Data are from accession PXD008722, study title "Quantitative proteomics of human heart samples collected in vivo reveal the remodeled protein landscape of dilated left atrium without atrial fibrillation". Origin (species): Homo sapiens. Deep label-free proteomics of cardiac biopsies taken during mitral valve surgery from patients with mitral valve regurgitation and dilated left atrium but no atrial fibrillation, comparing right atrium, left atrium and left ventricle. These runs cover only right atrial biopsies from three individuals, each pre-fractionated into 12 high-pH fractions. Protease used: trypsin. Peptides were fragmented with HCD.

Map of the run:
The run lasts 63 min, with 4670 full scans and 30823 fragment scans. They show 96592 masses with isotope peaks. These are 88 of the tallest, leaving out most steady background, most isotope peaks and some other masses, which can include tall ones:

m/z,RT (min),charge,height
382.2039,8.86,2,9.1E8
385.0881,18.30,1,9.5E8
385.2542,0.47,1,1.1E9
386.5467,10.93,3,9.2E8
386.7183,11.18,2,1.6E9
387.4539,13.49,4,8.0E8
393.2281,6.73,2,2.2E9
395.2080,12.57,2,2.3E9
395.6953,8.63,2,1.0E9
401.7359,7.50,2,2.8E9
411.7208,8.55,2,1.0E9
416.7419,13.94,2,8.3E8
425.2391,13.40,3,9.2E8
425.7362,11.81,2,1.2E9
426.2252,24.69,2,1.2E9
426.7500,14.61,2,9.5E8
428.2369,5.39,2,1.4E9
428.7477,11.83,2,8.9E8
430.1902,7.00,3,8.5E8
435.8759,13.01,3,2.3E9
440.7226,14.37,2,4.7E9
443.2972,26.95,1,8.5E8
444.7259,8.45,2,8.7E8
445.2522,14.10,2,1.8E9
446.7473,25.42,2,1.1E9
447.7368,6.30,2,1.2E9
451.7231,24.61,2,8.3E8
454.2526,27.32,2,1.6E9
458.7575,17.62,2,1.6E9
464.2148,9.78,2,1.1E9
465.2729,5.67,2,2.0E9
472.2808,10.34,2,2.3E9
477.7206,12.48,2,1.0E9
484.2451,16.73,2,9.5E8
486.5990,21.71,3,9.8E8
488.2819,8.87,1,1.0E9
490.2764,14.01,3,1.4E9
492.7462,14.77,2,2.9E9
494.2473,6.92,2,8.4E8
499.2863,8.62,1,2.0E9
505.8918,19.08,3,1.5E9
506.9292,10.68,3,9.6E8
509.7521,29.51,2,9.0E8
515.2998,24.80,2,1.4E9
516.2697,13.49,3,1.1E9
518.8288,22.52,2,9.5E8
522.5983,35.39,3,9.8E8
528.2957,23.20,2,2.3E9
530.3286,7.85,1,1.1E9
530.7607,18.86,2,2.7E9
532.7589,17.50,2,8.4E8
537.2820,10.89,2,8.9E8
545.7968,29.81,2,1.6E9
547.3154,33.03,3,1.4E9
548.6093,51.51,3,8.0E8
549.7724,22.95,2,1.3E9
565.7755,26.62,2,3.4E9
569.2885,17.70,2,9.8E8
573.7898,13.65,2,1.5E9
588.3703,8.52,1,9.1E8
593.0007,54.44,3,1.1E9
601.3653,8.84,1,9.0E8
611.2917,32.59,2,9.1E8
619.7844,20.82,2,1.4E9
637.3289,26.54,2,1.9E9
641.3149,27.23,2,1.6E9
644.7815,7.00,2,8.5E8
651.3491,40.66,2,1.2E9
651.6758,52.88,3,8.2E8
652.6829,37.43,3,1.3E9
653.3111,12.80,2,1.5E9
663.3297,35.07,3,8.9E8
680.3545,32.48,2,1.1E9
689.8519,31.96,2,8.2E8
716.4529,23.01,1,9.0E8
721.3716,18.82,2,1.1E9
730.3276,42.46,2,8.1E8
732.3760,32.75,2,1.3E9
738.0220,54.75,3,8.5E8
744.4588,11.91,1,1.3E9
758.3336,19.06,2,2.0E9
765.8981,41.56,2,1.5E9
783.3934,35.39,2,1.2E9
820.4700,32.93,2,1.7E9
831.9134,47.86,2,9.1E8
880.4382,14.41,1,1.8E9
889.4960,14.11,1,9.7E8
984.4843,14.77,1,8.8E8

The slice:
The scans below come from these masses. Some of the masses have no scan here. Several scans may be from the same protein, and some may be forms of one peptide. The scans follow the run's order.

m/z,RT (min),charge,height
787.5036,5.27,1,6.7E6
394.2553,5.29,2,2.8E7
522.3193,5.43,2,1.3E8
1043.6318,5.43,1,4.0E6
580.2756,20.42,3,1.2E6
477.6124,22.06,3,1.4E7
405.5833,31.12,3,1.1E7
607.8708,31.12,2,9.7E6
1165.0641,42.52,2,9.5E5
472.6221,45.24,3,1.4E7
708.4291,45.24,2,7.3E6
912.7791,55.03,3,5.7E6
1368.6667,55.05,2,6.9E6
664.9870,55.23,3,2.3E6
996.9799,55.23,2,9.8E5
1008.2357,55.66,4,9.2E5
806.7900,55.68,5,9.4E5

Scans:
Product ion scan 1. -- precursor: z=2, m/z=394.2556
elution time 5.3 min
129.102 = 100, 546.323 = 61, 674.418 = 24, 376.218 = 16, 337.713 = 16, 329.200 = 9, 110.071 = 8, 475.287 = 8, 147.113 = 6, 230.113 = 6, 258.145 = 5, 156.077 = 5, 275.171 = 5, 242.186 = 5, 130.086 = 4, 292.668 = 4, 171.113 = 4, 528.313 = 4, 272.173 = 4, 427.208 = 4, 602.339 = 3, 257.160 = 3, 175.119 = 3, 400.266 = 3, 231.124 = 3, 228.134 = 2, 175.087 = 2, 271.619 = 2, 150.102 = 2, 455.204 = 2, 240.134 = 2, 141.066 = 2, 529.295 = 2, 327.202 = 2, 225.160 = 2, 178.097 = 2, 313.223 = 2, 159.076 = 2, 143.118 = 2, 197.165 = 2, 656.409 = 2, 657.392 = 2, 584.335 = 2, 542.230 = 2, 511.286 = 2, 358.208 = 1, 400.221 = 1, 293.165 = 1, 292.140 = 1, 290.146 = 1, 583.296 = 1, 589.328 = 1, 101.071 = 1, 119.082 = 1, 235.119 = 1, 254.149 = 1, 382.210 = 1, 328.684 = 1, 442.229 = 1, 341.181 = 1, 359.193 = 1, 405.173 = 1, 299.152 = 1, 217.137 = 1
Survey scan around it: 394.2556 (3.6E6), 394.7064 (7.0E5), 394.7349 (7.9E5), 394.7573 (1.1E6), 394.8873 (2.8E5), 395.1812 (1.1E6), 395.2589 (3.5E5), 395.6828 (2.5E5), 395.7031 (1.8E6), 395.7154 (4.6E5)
Interpretation: IKAVTQK (prob. 98%)
Source protein: Spectrin alpha chain, non-erythrocytic 1 (SPTAN1, Q13813) (or a close relative)
Ion assignments:
129.102 = 100 (y1-H2O), 546.323 = 61 (y5), 674.418 = 24 (y6), 376.218 = 16 (y3), 337.713 = 16 (y6++), 329.200 = 9 (y6-NH3++), 110.071 = 8 (n/a), 475.287 = 8 (y4), 147.113 = 6 (y1), 230.113 = 6 (internal TQ), 258.145 = 5 (y2-NH3), 156.077 = 5 (n/a), 275.171 = 5 (y2), 242.186 = 5 (b2), 130.086 = 4 (y1-NH3), 292.668 = 4 (n/a), 171.113 = 4 (internal AV), 528.313 = 4 (y5-H2O), 272.173 = 4 (n/a), 427.208 = 4 (n/a), 602.339 = 3 (n/a), 257.160 = 3 (y2-H2O), 175.119 = 3 (n/a), 400.266 = 3 (n/a), 231.124 = 3 (n/a), 228.134 = 2 (n/a), 175.087 = 2 (n/a), 271.619 = 2 (n/a), 150.102 = 2 (n/a), 455.204 = 2 (n/a), 240.134 = 2 (n/a), 141.066 = 2 (n/a), 529.295 = 2 (y5-NH3), 327.202 = 2 (n/a), 225.160 = 2 (b2-NH3), 178.097 = 2 (n/a), 313.223 = 2 (b3), 159.076 = 2 (n/a), 143.118 = 2 (internal AV-CO), 197.165 = 2 (n/a), 656.409 = 2 (y6-H2O), 657.392 = 2 (y6-NH3), 584.335 = 2 (n/a), 542.230 = 2 (n/a), 511.286 = 2 (n/a), 358.208 = 1 (y3-H2O), 400.221 = 1 (internal AVTQ), 293.165 = 1 (n/a), 292.140 = 1 (n/a), 290.146 = 1 (n/a), 583.296 = 1 (n/a), 589.328 = 1 (n/a), 101.071 = 1 (imm(Q)), 119.082 = 1 (n/a), 235.119 = 1 (n/a), 254.149 = 1 (n/a), 382.210 = 1 (n/a), 328.684 = 1 (n/a), 442.229 = 1 (n/a), 341.181 = 1 (n/a), 359.193 = 1 (y3-NH3), 405.173 = 1 (n/a), 299.152 = 1 (n/a), 217.137 = 1 (n/a)

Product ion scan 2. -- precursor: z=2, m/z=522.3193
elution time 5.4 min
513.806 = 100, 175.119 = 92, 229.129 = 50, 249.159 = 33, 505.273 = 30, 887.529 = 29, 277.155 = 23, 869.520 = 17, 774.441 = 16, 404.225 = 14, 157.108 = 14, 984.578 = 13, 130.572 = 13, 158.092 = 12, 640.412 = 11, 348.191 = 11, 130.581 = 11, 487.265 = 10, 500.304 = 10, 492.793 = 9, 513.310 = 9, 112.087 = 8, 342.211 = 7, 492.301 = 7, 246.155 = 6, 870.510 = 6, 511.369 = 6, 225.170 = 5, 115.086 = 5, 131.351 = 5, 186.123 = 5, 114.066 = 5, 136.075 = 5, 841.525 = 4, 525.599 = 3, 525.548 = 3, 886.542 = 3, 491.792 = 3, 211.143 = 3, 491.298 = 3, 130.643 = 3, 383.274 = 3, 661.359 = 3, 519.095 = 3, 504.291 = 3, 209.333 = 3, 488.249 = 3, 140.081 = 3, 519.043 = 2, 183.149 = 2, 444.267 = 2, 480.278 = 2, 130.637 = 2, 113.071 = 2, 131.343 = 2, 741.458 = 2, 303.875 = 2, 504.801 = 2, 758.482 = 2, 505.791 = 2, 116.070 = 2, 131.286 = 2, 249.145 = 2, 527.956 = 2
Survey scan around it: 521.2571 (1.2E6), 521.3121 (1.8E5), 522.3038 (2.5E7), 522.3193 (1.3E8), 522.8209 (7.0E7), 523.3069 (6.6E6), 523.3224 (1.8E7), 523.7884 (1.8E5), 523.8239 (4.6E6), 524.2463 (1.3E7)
Interpretation: RIIKETQR (prob. 99%)
Source protein: Ubiquitin-conjugating enzyme E2 N (UBE2N, P61088) (or a close relative)
Ion assignments:
513.806 = 100 (precursor-NH3++), 175.119 = 92 (y1), 229.129 = 50 (n/a), 249.159 = 33 (n/a), 505.273 = 30 (n/a), 887.529 = 29 (y7), 277.155 = 23 (n/a), 869.520 = 17 (b7), 774.441 = 16 (y6), 404.225 = 14 (y3), 157.108 = 14 (y1-H2O), 984.578 = 13 (n/a), 130.572 = 13 (n/a), 158.092 = 12 (y1-NH3), 640.412 = 11 (b5), 348.191 = 11 (n/a), 130.581 = 11 (n/a), 487.265 = 10 (n/a), 500.304 = 10 (n/a), 492.793 = 9 (n/a), 513.310 = 9 (precursor-H2O++), 112.087 = 8 (imm(R-NH3)), 342.211 = 7 (n/a), 492.301 = 7 (n/a), 246.155 = 6 (n/a), 870.510 = 6 (y7-NH3), 511.369 = 6 (b4), 225.170 = 5 (n/a), 115.086 = 5 (n/a), 131.351 = 5 (n/a), 186.123 = 5 (n/a), 114.066 = 5 (n/a), 136.075 = 5 (n/a), 841.525 = 4 (a7), 525.599 = 3 (n/a), 525.548 = 3 (n/a), 886.542 = 3 (n/a), 491.792 = 3 (n/a), 211.143 = 3 (n/a), 491.298 = 3 (n/a), 130.643 = 3 (n/a), 383.274 = 3 (b3), 661.359 = 3 (y5), 519.095 = 3 (n/a), 504.291 = 3 (n/a), 209.333 = 3 (n/a), 488.249 = 3 (n/a), 140.081 = 3 (n/a), 519.043 = 2 (n/a), 183.149 = 2 (n/a), 444.267 = 2 (y7++), 480.278 = 2 (n/a), 130.637 = 2 (n/a), 113.071 = 2 (n/a), 131.343 = 2 (n/a), 741.458 = 2 (b6), 303.875 = 2 (n/a), 504.801 = 2 (n/a), 758.482 = 2 (n/a), 505.791 = 2 (n/a), 116.070 = 2 (n/a), 131.286 = 2 (n/a), 249.145 = 2 (n/a), 527.956 = 2 (n/a)

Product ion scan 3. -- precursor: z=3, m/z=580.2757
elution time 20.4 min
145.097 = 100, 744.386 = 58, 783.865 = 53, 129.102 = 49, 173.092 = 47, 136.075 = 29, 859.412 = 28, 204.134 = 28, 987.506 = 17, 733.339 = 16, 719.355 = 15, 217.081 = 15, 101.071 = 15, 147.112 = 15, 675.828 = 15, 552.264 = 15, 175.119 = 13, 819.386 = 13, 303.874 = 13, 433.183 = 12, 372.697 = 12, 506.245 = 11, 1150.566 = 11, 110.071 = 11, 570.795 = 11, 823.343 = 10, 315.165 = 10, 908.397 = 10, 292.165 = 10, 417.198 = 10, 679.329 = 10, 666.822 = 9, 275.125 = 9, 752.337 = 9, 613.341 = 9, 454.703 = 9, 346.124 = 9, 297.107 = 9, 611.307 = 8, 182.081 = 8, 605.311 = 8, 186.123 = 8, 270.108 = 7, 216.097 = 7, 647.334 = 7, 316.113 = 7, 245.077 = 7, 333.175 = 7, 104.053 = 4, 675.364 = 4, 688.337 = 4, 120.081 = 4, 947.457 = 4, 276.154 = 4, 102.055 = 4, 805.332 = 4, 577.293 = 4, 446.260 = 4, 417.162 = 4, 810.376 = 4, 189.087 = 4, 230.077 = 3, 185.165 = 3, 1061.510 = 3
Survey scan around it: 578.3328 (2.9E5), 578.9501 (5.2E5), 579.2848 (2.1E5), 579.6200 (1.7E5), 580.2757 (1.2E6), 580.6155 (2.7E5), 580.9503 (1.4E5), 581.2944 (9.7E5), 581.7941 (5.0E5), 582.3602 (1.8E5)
Interpretation: TATDEAYKDPSNLQ(deam)GK (prob. 99%)
Source protein: Spectrin alpha chain, non-erythrocytic 1 (SPTAN1, Q13813)
Ion assignments:
145.097 = 100 (a2), 744.386 = 58 (y7), 783.865 = 53 (y14++), 129.102 = 49 (y1-H2O), 173.092 = 47 (b2), 136.075 = 29 (imm(Y)), 859.412 = 28 (y8), 204.134 = 28 (y2), 987.506 = 17 (y9), 733.339 = 16 (y13++), 719.355 = 15 (n/a), 217.081 = 15 (internal TD), 101.071 = 15 (n/a), 147.112 = 15 (y1), 675.828 = 15 (y12++), 552.264 = 15 (n/a), 175.119 = 13 (n/a), 819.386 = 13 (y15++), 303.874 = 13 (n/a), 433.183 = 12 (n/a), 372.697 = 12 (y7++), 506.245 = 11 (n/a), 1150.566 = 11 (y10), 110.071 = 11 (n/a), 570.795 = 11 (n/a), 823.343 = 10 (n/a), 315.165 = 10 (y6-H2O++), 908.397 = 10 (n/a), 292.165 = 10 (internal YK), 417.198 = 10 (n/a), 679.329 = 10 (n/a), 666.822 = 9 (y12-H2O++), 275.125 = 9 (n/a), 752.337 = 9 (n/a), 613.341 = 9 (n/a), 454.703 = 9 (n/a), 346.124 = 9 (internal TDE), 297.107 = 9 (n/a), 611.307 = 8 (y11++), 182.081 = 8 (n/a), 605.311 = 8 (n/a), 186.123 = 8 (y2-H2O), 270.108 = 7 (n/a), 216.097 = 7 (n/a), 647.334 = 7 (y6), 316.113 = 7 (internal DEA), 245.077 = 7 (internal DE), 333.175 = 7 (y3), 104.053 = 4 (n/a), 675.364 = 4 (n/a), 688.337 = 4 (n/a), 120.081 = 4 (n/a), 947.457 = 4 (n/a), 276.154 = 4 (n/a), 102.055 = 4 (imm(E)), 805.332 = 4 (n/a), 577.293 = 4 (n/a), 446.260 = 4 (y4), 417.162 = 4 (internal ATDE), 810.376 = 4 (y15-H2O++), 189.087 = 4 (internal TD-CO), 230.077 = 3 (n/a), 185.165 = 3 (n/a), 1061.510 = 3 (n/a)

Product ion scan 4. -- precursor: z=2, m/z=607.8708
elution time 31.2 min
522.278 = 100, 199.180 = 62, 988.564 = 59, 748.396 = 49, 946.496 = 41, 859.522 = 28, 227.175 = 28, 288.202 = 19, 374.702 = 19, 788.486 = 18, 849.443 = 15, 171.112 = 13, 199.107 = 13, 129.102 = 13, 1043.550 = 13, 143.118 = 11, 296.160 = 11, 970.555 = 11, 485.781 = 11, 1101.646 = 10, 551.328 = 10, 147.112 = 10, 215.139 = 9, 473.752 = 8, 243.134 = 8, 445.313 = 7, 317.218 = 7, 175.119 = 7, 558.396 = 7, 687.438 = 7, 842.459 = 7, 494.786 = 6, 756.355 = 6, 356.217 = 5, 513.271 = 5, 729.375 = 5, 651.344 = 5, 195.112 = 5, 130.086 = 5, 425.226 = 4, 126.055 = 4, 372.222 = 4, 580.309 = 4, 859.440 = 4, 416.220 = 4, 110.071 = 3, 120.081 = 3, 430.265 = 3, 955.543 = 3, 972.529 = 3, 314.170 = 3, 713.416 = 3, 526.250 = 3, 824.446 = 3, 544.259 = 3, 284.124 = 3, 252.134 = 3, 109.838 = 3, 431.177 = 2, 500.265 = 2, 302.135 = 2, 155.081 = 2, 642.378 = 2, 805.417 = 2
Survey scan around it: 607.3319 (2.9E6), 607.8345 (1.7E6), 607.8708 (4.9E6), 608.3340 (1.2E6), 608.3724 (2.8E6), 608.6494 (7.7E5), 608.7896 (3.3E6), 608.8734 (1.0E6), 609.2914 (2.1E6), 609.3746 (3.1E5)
Interpretation: LLEATELKGIK (prob. 99%)
Source protein: Spectrin alpha chain, non-erythrocytic 1 (SPTAN1, Q13813)
Ion assignments:
522.278 = 100 (n/a), 199.180 = 62 (a2), 988.564 = 59 (y9), 748.396 = 49 (n/a), 946.496 = 41 (n/a), 859.522 = 28 (y8), 227.175 = 28 (b2), 288.202 = 19 (n/a), 374.702 = 19 (n/a), 788.486 = 18 (y7), 849.443 = 15 (n/a), 171.112 = 13 (n/a), 199.107 = 13 (n/a), 129.102 = 13 (y1-H2O), 1043.550 = 13 (n/a), 143.118 = 11 (n/a), 296.160 = 11 (internal LEA-H2O), 970.555 = 11 (y9-H2O), 485.781 = 11 (y9-H2O++), 1101.646 = 10 (y10), 551.328 = 10 (y10++), 147.112 = 10 (y1), 215.139 = 9 (n/a), 473.752 = 8 (n/a), 243.134 = 8 (n/a), 445.313 = 7 (y4), 317.218 = 7 (y3), 175.119 = 7 (n/a), 558.396 = 7 (y5), 687.438 = 7 (y6), 842.459 = 7 (n/a), 494.786 = 6 (y9++), 756.355 = 6 (n/a), 356.217 = 5 (b3), 513.271 = 5 (n/a), 729.375 = 5 (n/a), 651.344 = 5 (n/a), 195.112 = 5 (n/a), 130.086 = 5 (y1-NH3), 425.226 = 4 (n/a), 126.055 = 4 (n/a), 372.222 = 4 (n/a), 580.309 = 4 (n/a), 859.440 = 4 (n/a), 416.220 = 4 (n/a), 110.071 = 3 (n/a), 120.081 = 3 (n/a), 430.265 = 3 (y8++), 955.543 = 3 (b9), 972.529 = 3 (n/a), 314.170 = 3 (internal LEA), 713.416 = 3 (n/a), 526.250 = 3 (n/a), 824.446 = 3 (n/a), 544.259 = 3 (n/a), 284.124 = 3 (internal EAT-H2O), 252.134 = 3 (n/a), 109.838 = 3 (n/a), 431.177 = 2 (internal EATE), 500.265 = 2 (n/a), 302.135 = 2 (internal EAT), 155.081 = 2 (n/a), 642.378 = 2 (n/a), 805.417 = 2 (n/a)
Further peaks fit a co-eluting peptide: AVPPTPAYELR (2+, m/z 607.33): b2 = 171.112, y1 = 175.119, y2 = 288.202, y4 = 580.309, y5 = 651.344, y6 = 748.396, y7 = 849.443, y8 = 946.496, y9 = 1043.550

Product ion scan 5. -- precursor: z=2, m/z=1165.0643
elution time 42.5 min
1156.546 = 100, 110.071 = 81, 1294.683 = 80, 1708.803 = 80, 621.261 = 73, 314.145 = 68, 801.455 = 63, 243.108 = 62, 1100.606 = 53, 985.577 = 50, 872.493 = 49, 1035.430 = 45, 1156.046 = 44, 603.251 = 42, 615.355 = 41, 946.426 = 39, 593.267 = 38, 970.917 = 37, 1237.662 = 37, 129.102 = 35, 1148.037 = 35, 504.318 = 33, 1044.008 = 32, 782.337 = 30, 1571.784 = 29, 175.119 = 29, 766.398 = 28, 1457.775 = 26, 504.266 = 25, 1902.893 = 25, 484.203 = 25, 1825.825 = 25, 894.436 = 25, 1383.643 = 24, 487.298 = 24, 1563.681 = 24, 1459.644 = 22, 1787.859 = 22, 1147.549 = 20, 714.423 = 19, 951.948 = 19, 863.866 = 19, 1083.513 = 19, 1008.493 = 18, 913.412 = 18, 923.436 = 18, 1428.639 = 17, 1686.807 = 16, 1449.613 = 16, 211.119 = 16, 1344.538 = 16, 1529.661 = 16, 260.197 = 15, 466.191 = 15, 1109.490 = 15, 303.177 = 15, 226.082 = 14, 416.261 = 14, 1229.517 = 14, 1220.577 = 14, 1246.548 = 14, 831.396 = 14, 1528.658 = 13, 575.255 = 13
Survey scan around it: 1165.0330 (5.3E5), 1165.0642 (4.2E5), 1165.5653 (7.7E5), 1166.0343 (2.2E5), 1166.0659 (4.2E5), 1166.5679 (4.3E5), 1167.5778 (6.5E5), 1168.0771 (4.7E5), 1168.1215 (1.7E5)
Interpretation: NQALN(deam)TDNYGHDLASVQALQR (prob. 99%)
Source protein: Spectrin alpha chain, non-erythrocytic 1 (SPTAN1, Q13813)
Ion assignments:
1156.546 = 100 (precursor-NH3++), 110.071 = 81 (imm(H)), 1294.683 = 80 (y12), 1708.803 = 80 (n/a), 621.261 = 73 (n/a), 314.145 = 68 (b3), 801.455 = 63 (y7), 243.108 = 62 (b2), 1100.606 = 53 (y10), 985.577 = 50 (y9), 872.493 = 49 (y8), 1035.430 = 45 (b9), 1156.046 = 44 (precursor-H2O++), 603.251 = 42 (n/a), 615.355 = 41 (y5), 946.426 = 39 (n/a), 593.267 = 38 (n/a), 970.917 = 37 (n/a), 1237.662 = 37 (y11), 129.102 = 35 (n/a), 1148.037 = 35 (n/a), 504.318 = 33 (n/a), 1044.008 = 32 (y19++), 782.337 = 30 (n/a), 1571.784 = 29 (y14), 175.119 = 29 (y1), 766.398 = 28 (n/a), 1457.775 = 26 (n/a), 504.266 = 25 (n/a), 1902.893 = 25 (y17), 484.203 = 25 (n/a), 1825.825 = 25 (n/a), 894.436 = 25 (y16++), 1383.643 = 24 (n/a), 487.298 = 24 (y4), 1563.681 = 24 (n/a), 1459.644 = 22 (n/a), 1787.859 = 22 (y16), 1147.549 = 20 (n/a), 714.423 = 19 (y6), 951.948 = 19 (y17++), 863.866 = 19 (n/a), 1083.513 = 19 (n/a), 1008.493 = 18 (y18++), 913.412 = 18 (n/a), 923.436 = 18 (n/a), 1428.639 = 17 (n/a), 1686.807 = 16 (y15), 1449.613 = 16 (n/a), 211.119 = 16 (n/a), 1344.538 = 16 (b12), 1529.661 = 16 (b14 13C), 260.197 = 15 (n/a), 466.191 = 15 (n/a), 1109.490 = 15 (n/a), 303.177 = 15 (y2), 226.082 = 14 (b2-NH3), 416.261 = 14 (y3), 1229.517 = 14 (b11), 1220.577 = 14 (n/a), 1246.548 = 14 (n/a), 831.396 = 14 (n/a), 1528.658 = 13 (b14), 575.255 = 13 (n/a)

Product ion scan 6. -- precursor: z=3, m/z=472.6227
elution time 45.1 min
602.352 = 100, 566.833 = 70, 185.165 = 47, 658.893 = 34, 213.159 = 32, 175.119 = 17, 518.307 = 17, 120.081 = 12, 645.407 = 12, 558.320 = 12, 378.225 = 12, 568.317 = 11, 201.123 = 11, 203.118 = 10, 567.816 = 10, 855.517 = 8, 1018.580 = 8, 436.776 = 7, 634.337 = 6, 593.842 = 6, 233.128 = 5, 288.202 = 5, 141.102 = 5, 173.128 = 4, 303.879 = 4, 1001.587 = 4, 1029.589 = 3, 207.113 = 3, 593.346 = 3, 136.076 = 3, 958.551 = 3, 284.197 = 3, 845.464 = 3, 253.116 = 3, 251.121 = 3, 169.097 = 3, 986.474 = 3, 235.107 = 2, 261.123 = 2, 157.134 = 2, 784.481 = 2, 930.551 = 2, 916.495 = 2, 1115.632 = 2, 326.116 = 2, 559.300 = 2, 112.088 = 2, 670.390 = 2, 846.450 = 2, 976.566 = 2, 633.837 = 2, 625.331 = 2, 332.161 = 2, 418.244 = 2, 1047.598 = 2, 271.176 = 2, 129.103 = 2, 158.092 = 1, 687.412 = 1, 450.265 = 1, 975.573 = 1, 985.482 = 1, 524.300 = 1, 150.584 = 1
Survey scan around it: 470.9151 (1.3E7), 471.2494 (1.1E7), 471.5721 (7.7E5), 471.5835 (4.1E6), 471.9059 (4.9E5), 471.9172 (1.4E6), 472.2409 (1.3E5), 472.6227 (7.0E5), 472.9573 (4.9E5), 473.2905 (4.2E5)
Interpretation: VLAPYARPIFLR (prob. 99%)
Source protein: Long-chain fatty acid transport protein 1 (SLC27A1, Q6PCB7)
Ion assignments:
602.352 = 100 (y10++), 566.833 = 70 (y9++), 185.165 = 47 (a2), 658.893 = 34 (y11++), 213.159 = 32 (b2), 175.119 = 17 (y1), 518.307 = 17 (y8++), 120.081 = 12 (imm(F)), 645.407 = 12 (y5), 558.320 = 12 (y9-NH3++), 378.225 = 12 (y9+++), 568.317 = 11 (n/a), 201.123 = 11 (n/a), 203.118 = 10 (n/a), 567.816 = 10 (n/a), 855.517 = 8 (y7-NH3), 1018.580 = 8 (y8-NH3), 436.776 = 7 (y7++), 634.337 = 6 (n/a), 593.842 = 6 (y10-NH3++), 233.128 = 5 (internal PY-CO), 288.202 = 5 (y2), 141.102 = 5 (internal AP-CO), 173.128 = 4 (n/a), 303.879 = 4 (n/a), 1001.587 = 4 (n/a), 1029.589 = 3 (n/a), 207.113 = 3 (internal YA-CO), 593.346 = 3 (n/a), 136.076 = 3 (imm(Y)), 958.551 = 3 (n/a), 284.197 = 3 (b3), 845.464 = 3 (n/a), 253.116 = 3 (n/a), 251.121 = 3 (n/a), 169.097 = 3 (internal AP), 986.474 = 3 (n/a), 235.107 = 2 (internal YA), 261.123 = 2 (internal PY), 157.134 = 2 (n/a), 784.481 = 2 (y6-NH3), 930.551 = 2 (n/a), 916.495 = 2 (n/a), 1115.632 = 2 (y9-NH3), 326.116 = 2 (n/a), 559.300 = 2 (n/a), 112.088 = 2 (imm(R-NH3)), 670.390 = 2 (n/a), 846.450 = 2 (n/a), 976.566 = 2 (n/a), 633.837 = 2 (n/a), 625.331 = 2 (n/a), 332.161 = 2 (internal APY), 418.244 = 2 (y3-NH3), 1047.598 = 2 (n/a), 271.176 = 2 (y2-NH3), 129.103 = 2 (n/a), 158.092 = 1 (y1-NH3), 687.412 = 1 (n/a), 450.265 = 1 (n/a), 975.573 = 1 (n/a), 985.482 = 1 (n/a), 524.300 = 1 (n/a), 150.584 = 1 (n/a)

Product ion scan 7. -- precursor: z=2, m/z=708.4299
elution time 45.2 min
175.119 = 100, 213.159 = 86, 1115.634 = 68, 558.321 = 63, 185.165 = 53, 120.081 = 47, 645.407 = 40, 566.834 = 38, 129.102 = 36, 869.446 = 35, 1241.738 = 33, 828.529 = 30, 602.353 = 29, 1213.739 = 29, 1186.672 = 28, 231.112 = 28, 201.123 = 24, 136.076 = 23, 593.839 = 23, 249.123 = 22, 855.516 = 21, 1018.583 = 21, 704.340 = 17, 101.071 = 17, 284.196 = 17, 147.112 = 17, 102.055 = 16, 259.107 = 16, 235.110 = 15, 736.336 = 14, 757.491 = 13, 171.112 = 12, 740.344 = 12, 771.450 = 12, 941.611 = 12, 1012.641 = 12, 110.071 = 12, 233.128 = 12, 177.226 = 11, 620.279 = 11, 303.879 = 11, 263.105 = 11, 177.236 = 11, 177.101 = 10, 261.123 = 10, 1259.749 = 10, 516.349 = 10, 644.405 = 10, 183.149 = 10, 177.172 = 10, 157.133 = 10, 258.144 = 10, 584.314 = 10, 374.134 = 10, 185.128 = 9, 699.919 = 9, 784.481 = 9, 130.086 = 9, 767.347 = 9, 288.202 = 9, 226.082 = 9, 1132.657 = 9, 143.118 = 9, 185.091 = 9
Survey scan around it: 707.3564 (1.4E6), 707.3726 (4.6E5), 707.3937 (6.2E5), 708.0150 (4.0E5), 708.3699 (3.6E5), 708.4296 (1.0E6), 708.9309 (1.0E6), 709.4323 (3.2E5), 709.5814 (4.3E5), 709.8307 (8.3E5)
Same neutral mass as scan 6, at another charge and at about the same time. Shared peaks include that scan's b2, b3, y1, y2, y5, y9++ and y10++.
Interpretation: VLAPYARPIFLR (prob. 90%)
Source protein: Long-chain fatty acid transport protein 1 (SLC27A1, Q6PCB7)
Ion assignments:
175.119 = 100 (y1), 213.159 = 86 (b2), 1115.634 = 68 (y9-NH3), 558.321 = 63 (y9-NH3++), 185.165 = 53 (a2), 120.081 = 47 (imm(F)), 645.407 = 40 (y5), 566.834 = 38 (y9++), 129.102 = 36 (n/a), 869.446 = 35 (n/a), 1241.738 = 33 (b11), 828.529 = 30 (n/a), 602.353 = 29 (y10++), 1213.739 = 29 (a11), 1186.672 = 28 (y10-NH3), 231.112 = 28 (n/a), 201.123 = 24 (n/a), 136.076 = 23 (imm(Y)), 593.839 = 23 (y10-NH3++), 249.123 = 22 (n/a), 855.516 = 21 (y7-NH3), 1018.583 = 21 (y8-NH3), 704.340 = 17 (n/a), 101.071 = 17 (n/a), 284.196 = 17 (b3), 147.112 = 17 (n/a), 102.055 = 16 (n/a), 259.107 = 16 (n/a), 235.110 = 15 (n/a), 736.336 = 14 (n/a), 757.491 = 13 (n/a), 171.112 = 12 (n/a), 740.344 = 12 (n/a), 771.450 = 12 (b7), 941.611 = 12 (n/a), 1012.641 = 12 (n/a), 110.071 = 12 (n/a), 233.128 = 12 (internal PY-CO), 177.226 = 11 (n/a), 620.279 = 11 (n/a), 303.879 = 11 (n/a), 263.105 = 11 (n/a), 177.236 = 11 (n/a), 177.101 = 10 (n/a), 261.123 = 10 (internal PY), 1259.749 = 10 (n/a), 516.349 = 10 (n/a), 644.405 = 10 (n/a), 183.149 = 10 (n/a), 177.172 = 10 (n/a), 157.133 = 10 (internal LA-CO), 258.144 = 10 (n/a), 584.314 = 10 (n/a), 374.134 = 10 (n/a), 185.128 = 9 (internal LA), 699.919 = 9 (precursor-NH3++), 784.481 = 9 (y6-NH3), 130.086 = 9 (n/a), 767.347 = 9 (n/a), 288.202 = 9 (y2), 226.082 = 9 (n/a), 1132.657 = 9 (y9), 143.118 = 9 (n/a), 185.091 = 9 (n/a)

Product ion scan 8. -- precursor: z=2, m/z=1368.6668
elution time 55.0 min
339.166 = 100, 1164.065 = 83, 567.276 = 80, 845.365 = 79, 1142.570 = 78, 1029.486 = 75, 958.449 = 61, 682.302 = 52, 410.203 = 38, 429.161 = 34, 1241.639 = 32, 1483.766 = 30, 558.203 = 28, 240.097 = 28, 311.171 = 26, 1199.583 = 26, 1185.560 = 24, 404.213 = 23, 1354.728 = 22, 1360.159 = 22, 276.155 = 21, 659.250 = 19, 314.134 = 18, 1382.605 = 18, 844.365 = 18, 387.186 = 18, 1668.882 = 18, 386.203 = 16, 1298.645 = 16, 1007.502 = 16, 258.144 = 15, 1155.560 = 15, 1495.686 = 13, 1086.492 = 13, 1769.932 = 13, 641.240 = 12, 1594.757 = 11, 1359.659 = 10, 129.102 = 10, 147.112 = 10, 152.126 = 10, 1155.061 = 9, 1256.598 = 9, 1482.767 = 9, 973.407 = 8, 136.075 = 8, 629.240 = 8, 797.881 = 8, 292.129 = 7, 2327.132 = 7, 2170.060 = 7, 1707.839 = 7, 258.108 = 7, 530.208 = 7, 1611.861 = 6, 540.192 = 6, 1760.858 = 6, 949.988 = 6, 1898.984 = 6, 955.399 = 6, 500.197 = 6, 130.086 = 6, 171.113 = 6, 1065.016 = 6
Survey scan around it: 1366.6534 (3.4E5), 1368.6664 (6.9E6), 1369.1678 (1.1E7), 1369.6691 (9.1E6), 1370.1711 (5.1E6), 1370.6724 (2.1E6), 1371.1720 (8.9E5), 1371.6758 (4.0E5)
Interpretation: (pyro)-QQVAPTDDETGKELVLALYDYQEK (prob. 99%)
Source protein: Spectrin alpha chain, non-erythrocytic 1 (SPTAN1, Q13813)
Ion assignments:
339.166 = 100 (b3), 1164.065 = 83 (y20++), 567.276 = 80 (y4), 845.365 = 79 (y6), 1142.570 = 78 (y9), 1029.486 = 75 (y8), 958.449 = 61 (y7), 682.302 = 52 (y5), 410.203 = 38 (b4), 429.161 = 34 (internal PTDD), 1241.639 = 32 (y10), 1483.766 = 30 (y12), 558.203 = 28 (internal PTDDE), 240.097 = 28 (b2), 311.171 = 26 (a3), 1199.583 = 26 (y21++), 1185.560 = 24 (n/a), 404.213 = 23 (y3), 1354.728 = 22 (y11), 1360.159 = 22 (precursor-NH3++), 276.155 = 21 (y2), 659.250 = 19 (internal PTDDET), 314.134 = 18 (internal PTD), 1382.605 = 18 (b13), 844.365 = 18 (n/a), 387.186 = 18 (y3-NH3), 1668.882 = 18 (y14), 386.203 = 16 (y3-H2O), 1298.645 = 16 (n/a), 1007.502 = 16 (y17++), 258.144 = 15 (y2-H2O), 1155.560 = 15 (y20-NH3++), 1495.686 = 13 (b14), 1086.492 = 13 (n/a), 1769.932 = 13 (y15), 641.240 = 12 (n/a), 1594.757 = 11 (b15), 1359.659 = 10 (precursor-H2O++), 129.102 = 10 (y1-H2O), 147.112 = 10 (y1), 152.126 = 10 (n/a), 1155.061 = 9 (y20-H2O++), 1256.598 = 9 (n/a), 1482.767 = 9 (n/a), 973.407 = 8 (n/a), 136.075 = 8 (imm(Y)), 629.240 = 8 (n/a), 797.881 = 8 (b15++), 292.129 = 7 (internal YQ), 2327.132 = 7 (y20), 2170.060 = 7 (b20), 1707.839 = 7 (b16), 258.108 = 7 (internal QE), 530.208 = 7 (n/a), 1611.861 = 6 (y13), 540.192 = 6 (n/a), 1760.858 = 6 (b17-H2O), 949.988 = 6 (y16++), 1898.984 = 6 (y16), 955.399 = 6 (n/a), 500.197 = 6 (n/a), 130.086 = 6 (y1-NH3), 171.113 = 6 (internal VA), 1065.016 = 6 (y18++)

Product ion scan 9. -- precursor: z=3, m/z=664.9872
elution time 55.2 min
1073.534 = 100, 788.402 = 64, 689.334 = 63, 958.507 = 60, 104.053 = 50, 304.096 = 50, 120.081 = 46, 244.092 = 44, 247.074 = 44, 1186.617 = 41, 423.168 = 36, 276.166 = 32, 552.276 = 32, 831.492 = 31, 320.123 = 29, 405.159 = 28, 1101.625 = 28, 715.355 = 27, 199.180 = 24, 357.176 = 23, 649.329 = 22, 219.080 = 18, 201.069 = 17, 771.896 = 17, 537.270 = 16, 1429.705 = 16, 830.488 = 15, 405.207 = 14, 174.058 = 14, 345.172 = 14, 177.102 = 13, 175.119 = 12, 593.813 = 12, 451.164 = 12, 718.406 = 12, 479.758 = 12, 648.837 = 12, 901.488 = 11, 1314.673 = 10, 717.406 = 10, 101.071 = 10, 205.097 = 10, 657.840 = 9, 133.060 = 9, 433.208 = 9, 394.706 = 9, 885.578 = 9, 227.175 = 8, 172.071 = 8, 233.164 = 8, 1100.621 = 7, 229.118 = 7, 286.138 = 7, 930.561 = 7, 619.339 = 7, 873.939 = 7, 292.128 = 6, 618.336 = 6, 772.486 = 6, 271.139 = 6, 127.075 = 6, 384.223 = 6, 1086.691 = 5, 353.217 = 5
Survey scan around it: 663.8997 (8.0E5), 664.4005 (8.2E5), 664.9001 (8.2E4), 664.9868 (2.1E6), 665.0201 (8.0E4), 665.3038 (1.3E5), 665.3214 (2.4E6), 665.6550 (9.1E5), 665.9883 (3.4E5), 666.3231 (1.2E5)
Interpretation: MN(deam)GFIDQIDGIVHFETR (prob. 95%)
Source protein: COP9 signalosome complex subunit 4 (COPS4, Q9BT78)
Ion assignments:
1073.534 = 100 (y9), 788.402 = 64 (y6), 689.334 = 63 (y5), 958.507 = 60 (y8), 104.053 = 50 (imm(M)), 304.096 = 50 (b3), 120.081 = 46 (imm(F)), 244.092 = 44 (internal DQ), 247.074 = 44 (b2), 1186.617 = 41 (y10), 423.168 = 36 (a4), 276.166 = 32 (y2), 552.276 = 32 (y4), 831.492 = 31 (n/a), 320.123 = 29 (internal N(deam)GF), 405.159 = 28 (n/a), 1101.625 = 28 (n/a), 715.355 = 27 (y12++), 199.180 = 24 (n/a), 357.176 = 23 (internal IDQ), 649.329 = 22 (y11-NH3++), 219.080 = 18 (a2), 201.069 = 17 (n/a), 771.896 = 17 (y13++), 537.270 = 16 (y9++), 1429.705 = 16 (y12), 830.488 = 15 (n/a), 405.207 = 14 (y3), 174.058 = 14 (n/a), 345.172 = 14 (y5++), 177.102 = 13 (internal GF-CO), 175.119 = 12 (y1), 593.813 = 12 (y10++), 451.164 = 12 (b4), 718.406 = 12 (n/a), 479.758 = 12 (y8++), 648.837 = 12 (y11-H2O++), 901.488 = 11 (y7), 1314.673 = 10 (y11), 717.406 = 10 (n/a), 101.071 = 10 (imm(Q)), 205.097 = 10 (internal GF), 657.840 = 9 (y11++), 133.060 = 9 (n/a), 433.208 = 9 (internal N(deam)GFI), 394.706 = 9 (y6++), 885.578 = 9 (n/a), 227.175 = 8 (n/a), 172.071 = 8 (n/a), 233.164 = 8 (n/a), 1100.621 = 7 (n/a), 229.118 = 7 (internal ID), 286.138 = 7 (internal IDG), 930.561 = 7 (n/a), 619.339 = 7 (n/a), 873.939 = 7 (y15++), 292.128 = 6 (n/a), 618.336 = 6 (n/a), 772.486 = 6 (n/a), 271.139 = 6 (n/a), 127.075 = 6 (n/a), 384.223 = 6 (n/a), 1086.691 = 5 (n/a), 353.217 = 5 (n/a)

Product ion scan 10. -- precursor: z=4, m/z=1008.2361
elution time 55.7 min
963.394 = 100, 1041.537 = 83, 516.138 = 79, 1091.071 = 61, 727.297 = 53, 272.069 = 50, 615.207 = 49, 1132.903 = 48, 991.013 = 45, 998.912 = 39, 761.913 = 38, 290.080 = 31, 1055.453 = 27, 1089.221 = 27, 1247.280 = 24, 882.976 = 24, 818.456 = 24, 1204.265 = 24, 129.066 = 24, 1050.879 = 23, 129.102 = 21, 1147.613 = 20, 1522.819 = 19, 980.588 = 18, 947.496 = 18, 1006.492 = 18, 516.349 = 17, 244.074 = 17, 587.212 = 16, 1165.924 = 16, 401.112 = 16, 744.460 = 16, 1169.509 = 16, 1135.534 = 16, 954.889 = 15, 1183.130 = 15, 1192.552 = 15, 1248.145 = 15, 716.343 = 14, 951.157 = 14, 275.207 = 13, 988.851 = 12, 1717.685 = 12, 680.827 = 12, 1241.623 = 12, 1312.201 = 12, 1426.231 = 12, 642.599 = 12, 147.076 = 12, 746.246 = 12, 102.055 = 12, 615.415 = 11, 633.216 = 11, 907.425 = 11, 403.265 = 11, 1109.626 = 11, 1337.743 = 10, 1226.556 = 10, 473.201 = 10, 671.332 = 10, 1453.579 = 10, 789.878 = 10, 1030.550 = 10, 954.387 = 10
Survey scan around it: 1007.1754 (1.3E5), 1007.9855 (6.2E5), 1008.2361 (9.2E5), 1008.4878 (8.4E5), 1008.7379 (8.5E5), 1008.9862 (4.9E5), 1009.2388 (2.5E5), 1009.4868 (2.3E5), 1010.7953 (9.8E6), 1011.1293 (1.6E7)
Interpretation: EC(cam)EDVMDWINDKEAIVTSEELGQDLEHVEVLQKK at M+1 (prob. 99%)
Source protein: Spectrin alpha chain, non-erythrocytic 1 (SPTAN1, Q13813)
Ion assignments:
963.394 = 100 (n/a), 1041.537 = 83 (y18++), 516.138 = 79 (b4-H2O), 1091.071 = 61 (y19++), 727.297 = 53 (n/a), 272.069 = 50 (b2-H2O), 615.207 = 49 (b5-H2O), 1132.903 = 48 (y29+++), 991.013 = 45 (y17++), 998.912 = 39 (n/a), 761.913 = 38 (y13++), 290.080 = 31 (b2), 1055.453 = 27 (n/a), 1089.221 = 27 (y28+++), 1247.280 = 24 (y32+++), 882.976 = 24 (y15++), 818.456 = 24 (y14++), 1204.265 = 24 (y31+++), 129.066 = 24 (n/a), 1050.879 = 23 (y27+++), 129.102 = 21 (y1-H2O), 1147.613 = 20 (y20++), 1522.819 = 19 (y13), 980.588 = 18 (y8), 947.496 = 18 (y16++), 1006.492 = 18 (n/a), 516.349 = 17 (y4), 244.074 = 17 (n/a), 587.212 = 16 (n/a), 1165.924 = 16 (y30+++), 401.112 = 16 (b3-H2O), 744.460 = 16 (y6), 1169.509 = 16 (n/a), 1135.534 = 16 (n/a), 954.889 = 15 (n/a), 1183.130 = 15 (y21++), 1192.552 = 15 (n/a), 1248.145 = 15 (n/a), 716.343 = 14 (n/a), 951.157 = 14 (y25+++), 275.207 = 13 (y2), 988.851 = 12 (y26+++), 1717.685 = 12 (b14-H2O), 680.827 = 12 (n/a), 1241.623 = 12 (n/a), 1312.201 = 12 (n/a), 1426.231 = 12 (y25++), 642.599 = 12 (n/a), 147.076 = 12 (n/a), 746.246 = 12 (b6-H2O), 102.055 = 12 (a1), 615.415 = 11 (y5), 633.216 = 11 (b5), 907.425 = 11 (n/a), 403.265 = 11 (y3), 1109.626 = 11 (y9), 1337.743 = 10 (y11), 1226.556 = 10 (n/a), 473.201 = 10 (n/a), 671.332 = 10 (n/a), 1453.579 = 10 (n/a), 789.878 = 10 (n/a), 1030.550 = 10 (n/a), 954.387 = 10 (n/a)

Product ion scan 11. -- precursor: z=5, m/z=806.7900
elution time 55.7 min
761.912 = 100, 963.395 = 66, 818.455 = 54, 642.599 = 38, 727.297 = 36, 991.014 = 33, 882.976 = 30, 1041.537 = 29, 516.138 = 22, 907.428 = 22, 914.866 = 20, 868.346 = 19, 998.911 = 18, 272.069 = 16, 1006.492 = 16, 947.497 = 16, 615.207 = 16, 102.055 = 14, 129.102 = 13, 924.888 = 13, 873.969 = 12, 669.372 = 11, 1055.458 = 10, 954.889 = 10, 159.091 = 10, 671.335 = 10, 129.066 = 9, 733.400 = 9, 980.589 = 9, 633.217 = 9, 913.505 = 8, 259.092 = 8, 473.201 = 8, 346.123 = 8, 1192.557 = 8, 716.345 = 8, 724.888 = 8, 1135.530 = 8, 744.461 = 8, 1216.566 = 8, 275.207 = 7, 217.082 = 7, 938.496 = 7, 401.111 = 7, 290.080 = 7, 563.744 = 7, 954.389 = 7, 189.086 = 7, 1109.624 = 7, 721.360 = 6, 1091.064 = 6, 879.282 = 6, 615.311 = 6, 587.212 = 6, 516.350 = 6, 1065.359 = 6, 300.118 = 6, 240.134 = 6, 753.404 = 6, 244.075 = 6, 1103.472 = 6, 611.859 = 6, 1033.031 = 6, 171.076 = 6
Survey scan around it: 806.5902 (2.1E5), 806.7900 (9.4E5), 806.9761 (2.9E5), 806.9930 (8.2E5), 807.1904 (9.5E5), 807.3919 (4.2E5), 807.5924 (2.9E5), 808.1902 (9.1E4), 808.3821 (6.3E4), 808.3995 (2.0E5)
Interpretation: EC(cam)EDVMDWINDKEAIVTSEELGQDLEHVEVLQKK at M+1 (prob. 99%)
Source protein: Spectrin alpha chain, non-erythrocytic 1 (SPTAN1, Q13813)
Ion assignments:
761.912 = 100 (y13++), 963.395 = 66 (n/a), 818.455 = 54 (y14++), 642.599 = 38 (n/a), 727.297 = 36 (n/a), 991.014 = 33 (y17++), 882.976 = 30 (y15++), 1041.537 = 29 (y18++), 516.138 = 22 (b4-H2O), 907.428 = 22 (n/a), 914.866 = 20 (n/a), 868.346 = 19 (b14++), 998.911 = 18 (n/a), 272.069 = 16 (b2-H2O), 1006.492 = 16 (n/a), 947.497 = 16 (y16++), 615.207 = 16 (b5-H2O), 102.055 = 14 (a1), 129.102 = 13 (y1-H2O), 924.888 = 13 (b15++), 873.969 = 12 (y15-H2O++), 669.372 = 11 (y11++), 1055.458 = 10 (n/a), 954.889 = 10 (n/a), 159.091 = 10 (imm(W)), 671.335 = 10 (n/a), 129.066 = 9 (n/a), 733.400 = 9 (y12++), 980.589 = 9 (y8), 633.217 = 9 (b5), 913.505 = 8 (n/a), 259.092 = 8 (internal EE), 473.201 = 8 (n/a), 346.123 = 8 (internal SEE), 1192.557 = 8 (n/a), 716.345 = 8 (n/a), 724.888 = 8 (y12-NH3++), 1135.530 = 8 (n/a), 744.461 = 8 (y6), 1216.566 = 8 (n/a), 275.207 = 7 (y2), 217.082 = 7 (internal SE), 938.496 = 7 (y16-H2O++), 401.111 = 7 (b3-H2O), 290.080 = 7 (b2), 563.744 = 7 (n/a), 954.389 = 7 (n/a), 189.086 = 7 (internal TS), 1109.624 = 7 (y9), 721.360 = 6 (n/a), 1091.064 = 6 (y19++), 879.282 = 6 (b7), 615.311 = 6 (n/a), 587.212 = 6 (n/a), 516.350 = 6 (y4), 1065.359 = 6 (b8), 300.118 = 6 (n/a), 240.134 = 6 (n/a), 753.404 = 6 (y13-NH3++), 244.075 = 6 (n/a), 1103.472 = 6 (n/a), 611.859 = 6 (y10++), 1033.031 = 6 (y18-NH3++), 171.076 = 6 (internal TS-H2O)

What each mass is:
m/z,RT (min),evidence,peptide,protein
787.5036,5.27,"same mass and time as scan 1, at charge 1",IKAVTQK,SPTAN1 (or a close relative)
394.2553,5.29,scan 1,IKAVTQK,SPTAN1 (or a close relative)
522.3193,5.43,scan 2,RIIKETQR,UBE2N (or a close relative)
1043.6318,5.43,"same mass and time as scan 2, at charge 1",RIIKETQR,UBE2N (or a close relative)
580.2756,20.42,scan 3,TATDEAYKDPSNLQ(deam)GK,SPTAN1
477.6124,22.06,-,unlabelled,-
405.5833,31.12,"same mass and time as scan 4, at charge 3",LLEATELKGIK,SPTAN1
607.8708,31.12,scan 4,LLEATELKGIK,SPTAN1
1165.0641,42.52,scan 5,NQALN(deam)TDNYGHDLASVQALQR,SPTAN1
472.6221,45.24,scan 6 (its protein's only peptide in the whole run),VLAPYARPIFLR,SLC27A1 (rests on one peptide)
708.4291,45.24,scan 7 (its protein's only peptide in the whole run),VLAPYARPIFLR,SLC27A1 (rests on one peptide)
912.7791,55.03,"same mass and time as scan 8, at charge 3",(pyro)-QQVAPTDDETGKELVLALYDYQEK,SPTAN1
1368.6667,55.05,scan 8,(pyro)-QQVAPTDDETGKELVLALYDYQEK,SPTAN1
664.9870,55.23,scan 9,MN(deam)GFIDQIDGIVHFETR,COPS4
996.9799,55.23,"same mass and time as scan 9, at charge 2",MN(deam)GFIDQIDGIVHFETR,COPS4
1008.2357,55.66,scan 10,EC(cam)EDVMDWINDKEAIVTSEELGQDLEHVEVLQKK at M+1,SPTAN1
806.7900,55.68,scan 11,EC(cam)EDVMDWINDKEAIVTSEELGQDLEHVEVLQKK at M+1,SPTAN1

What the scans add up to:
- Scans 1, 3, 4, 5, 8, 10 and 11: 6 peptides of Spectrin alpha chain, non-erythrocytic 1 (SPTAN1, Q13813). These scans cover residues 157-190, 595-610, 663-673, 840-846, 958-981 and 1253-1273 of its 2472 residues. 1 of the peptides could also come from a close relative.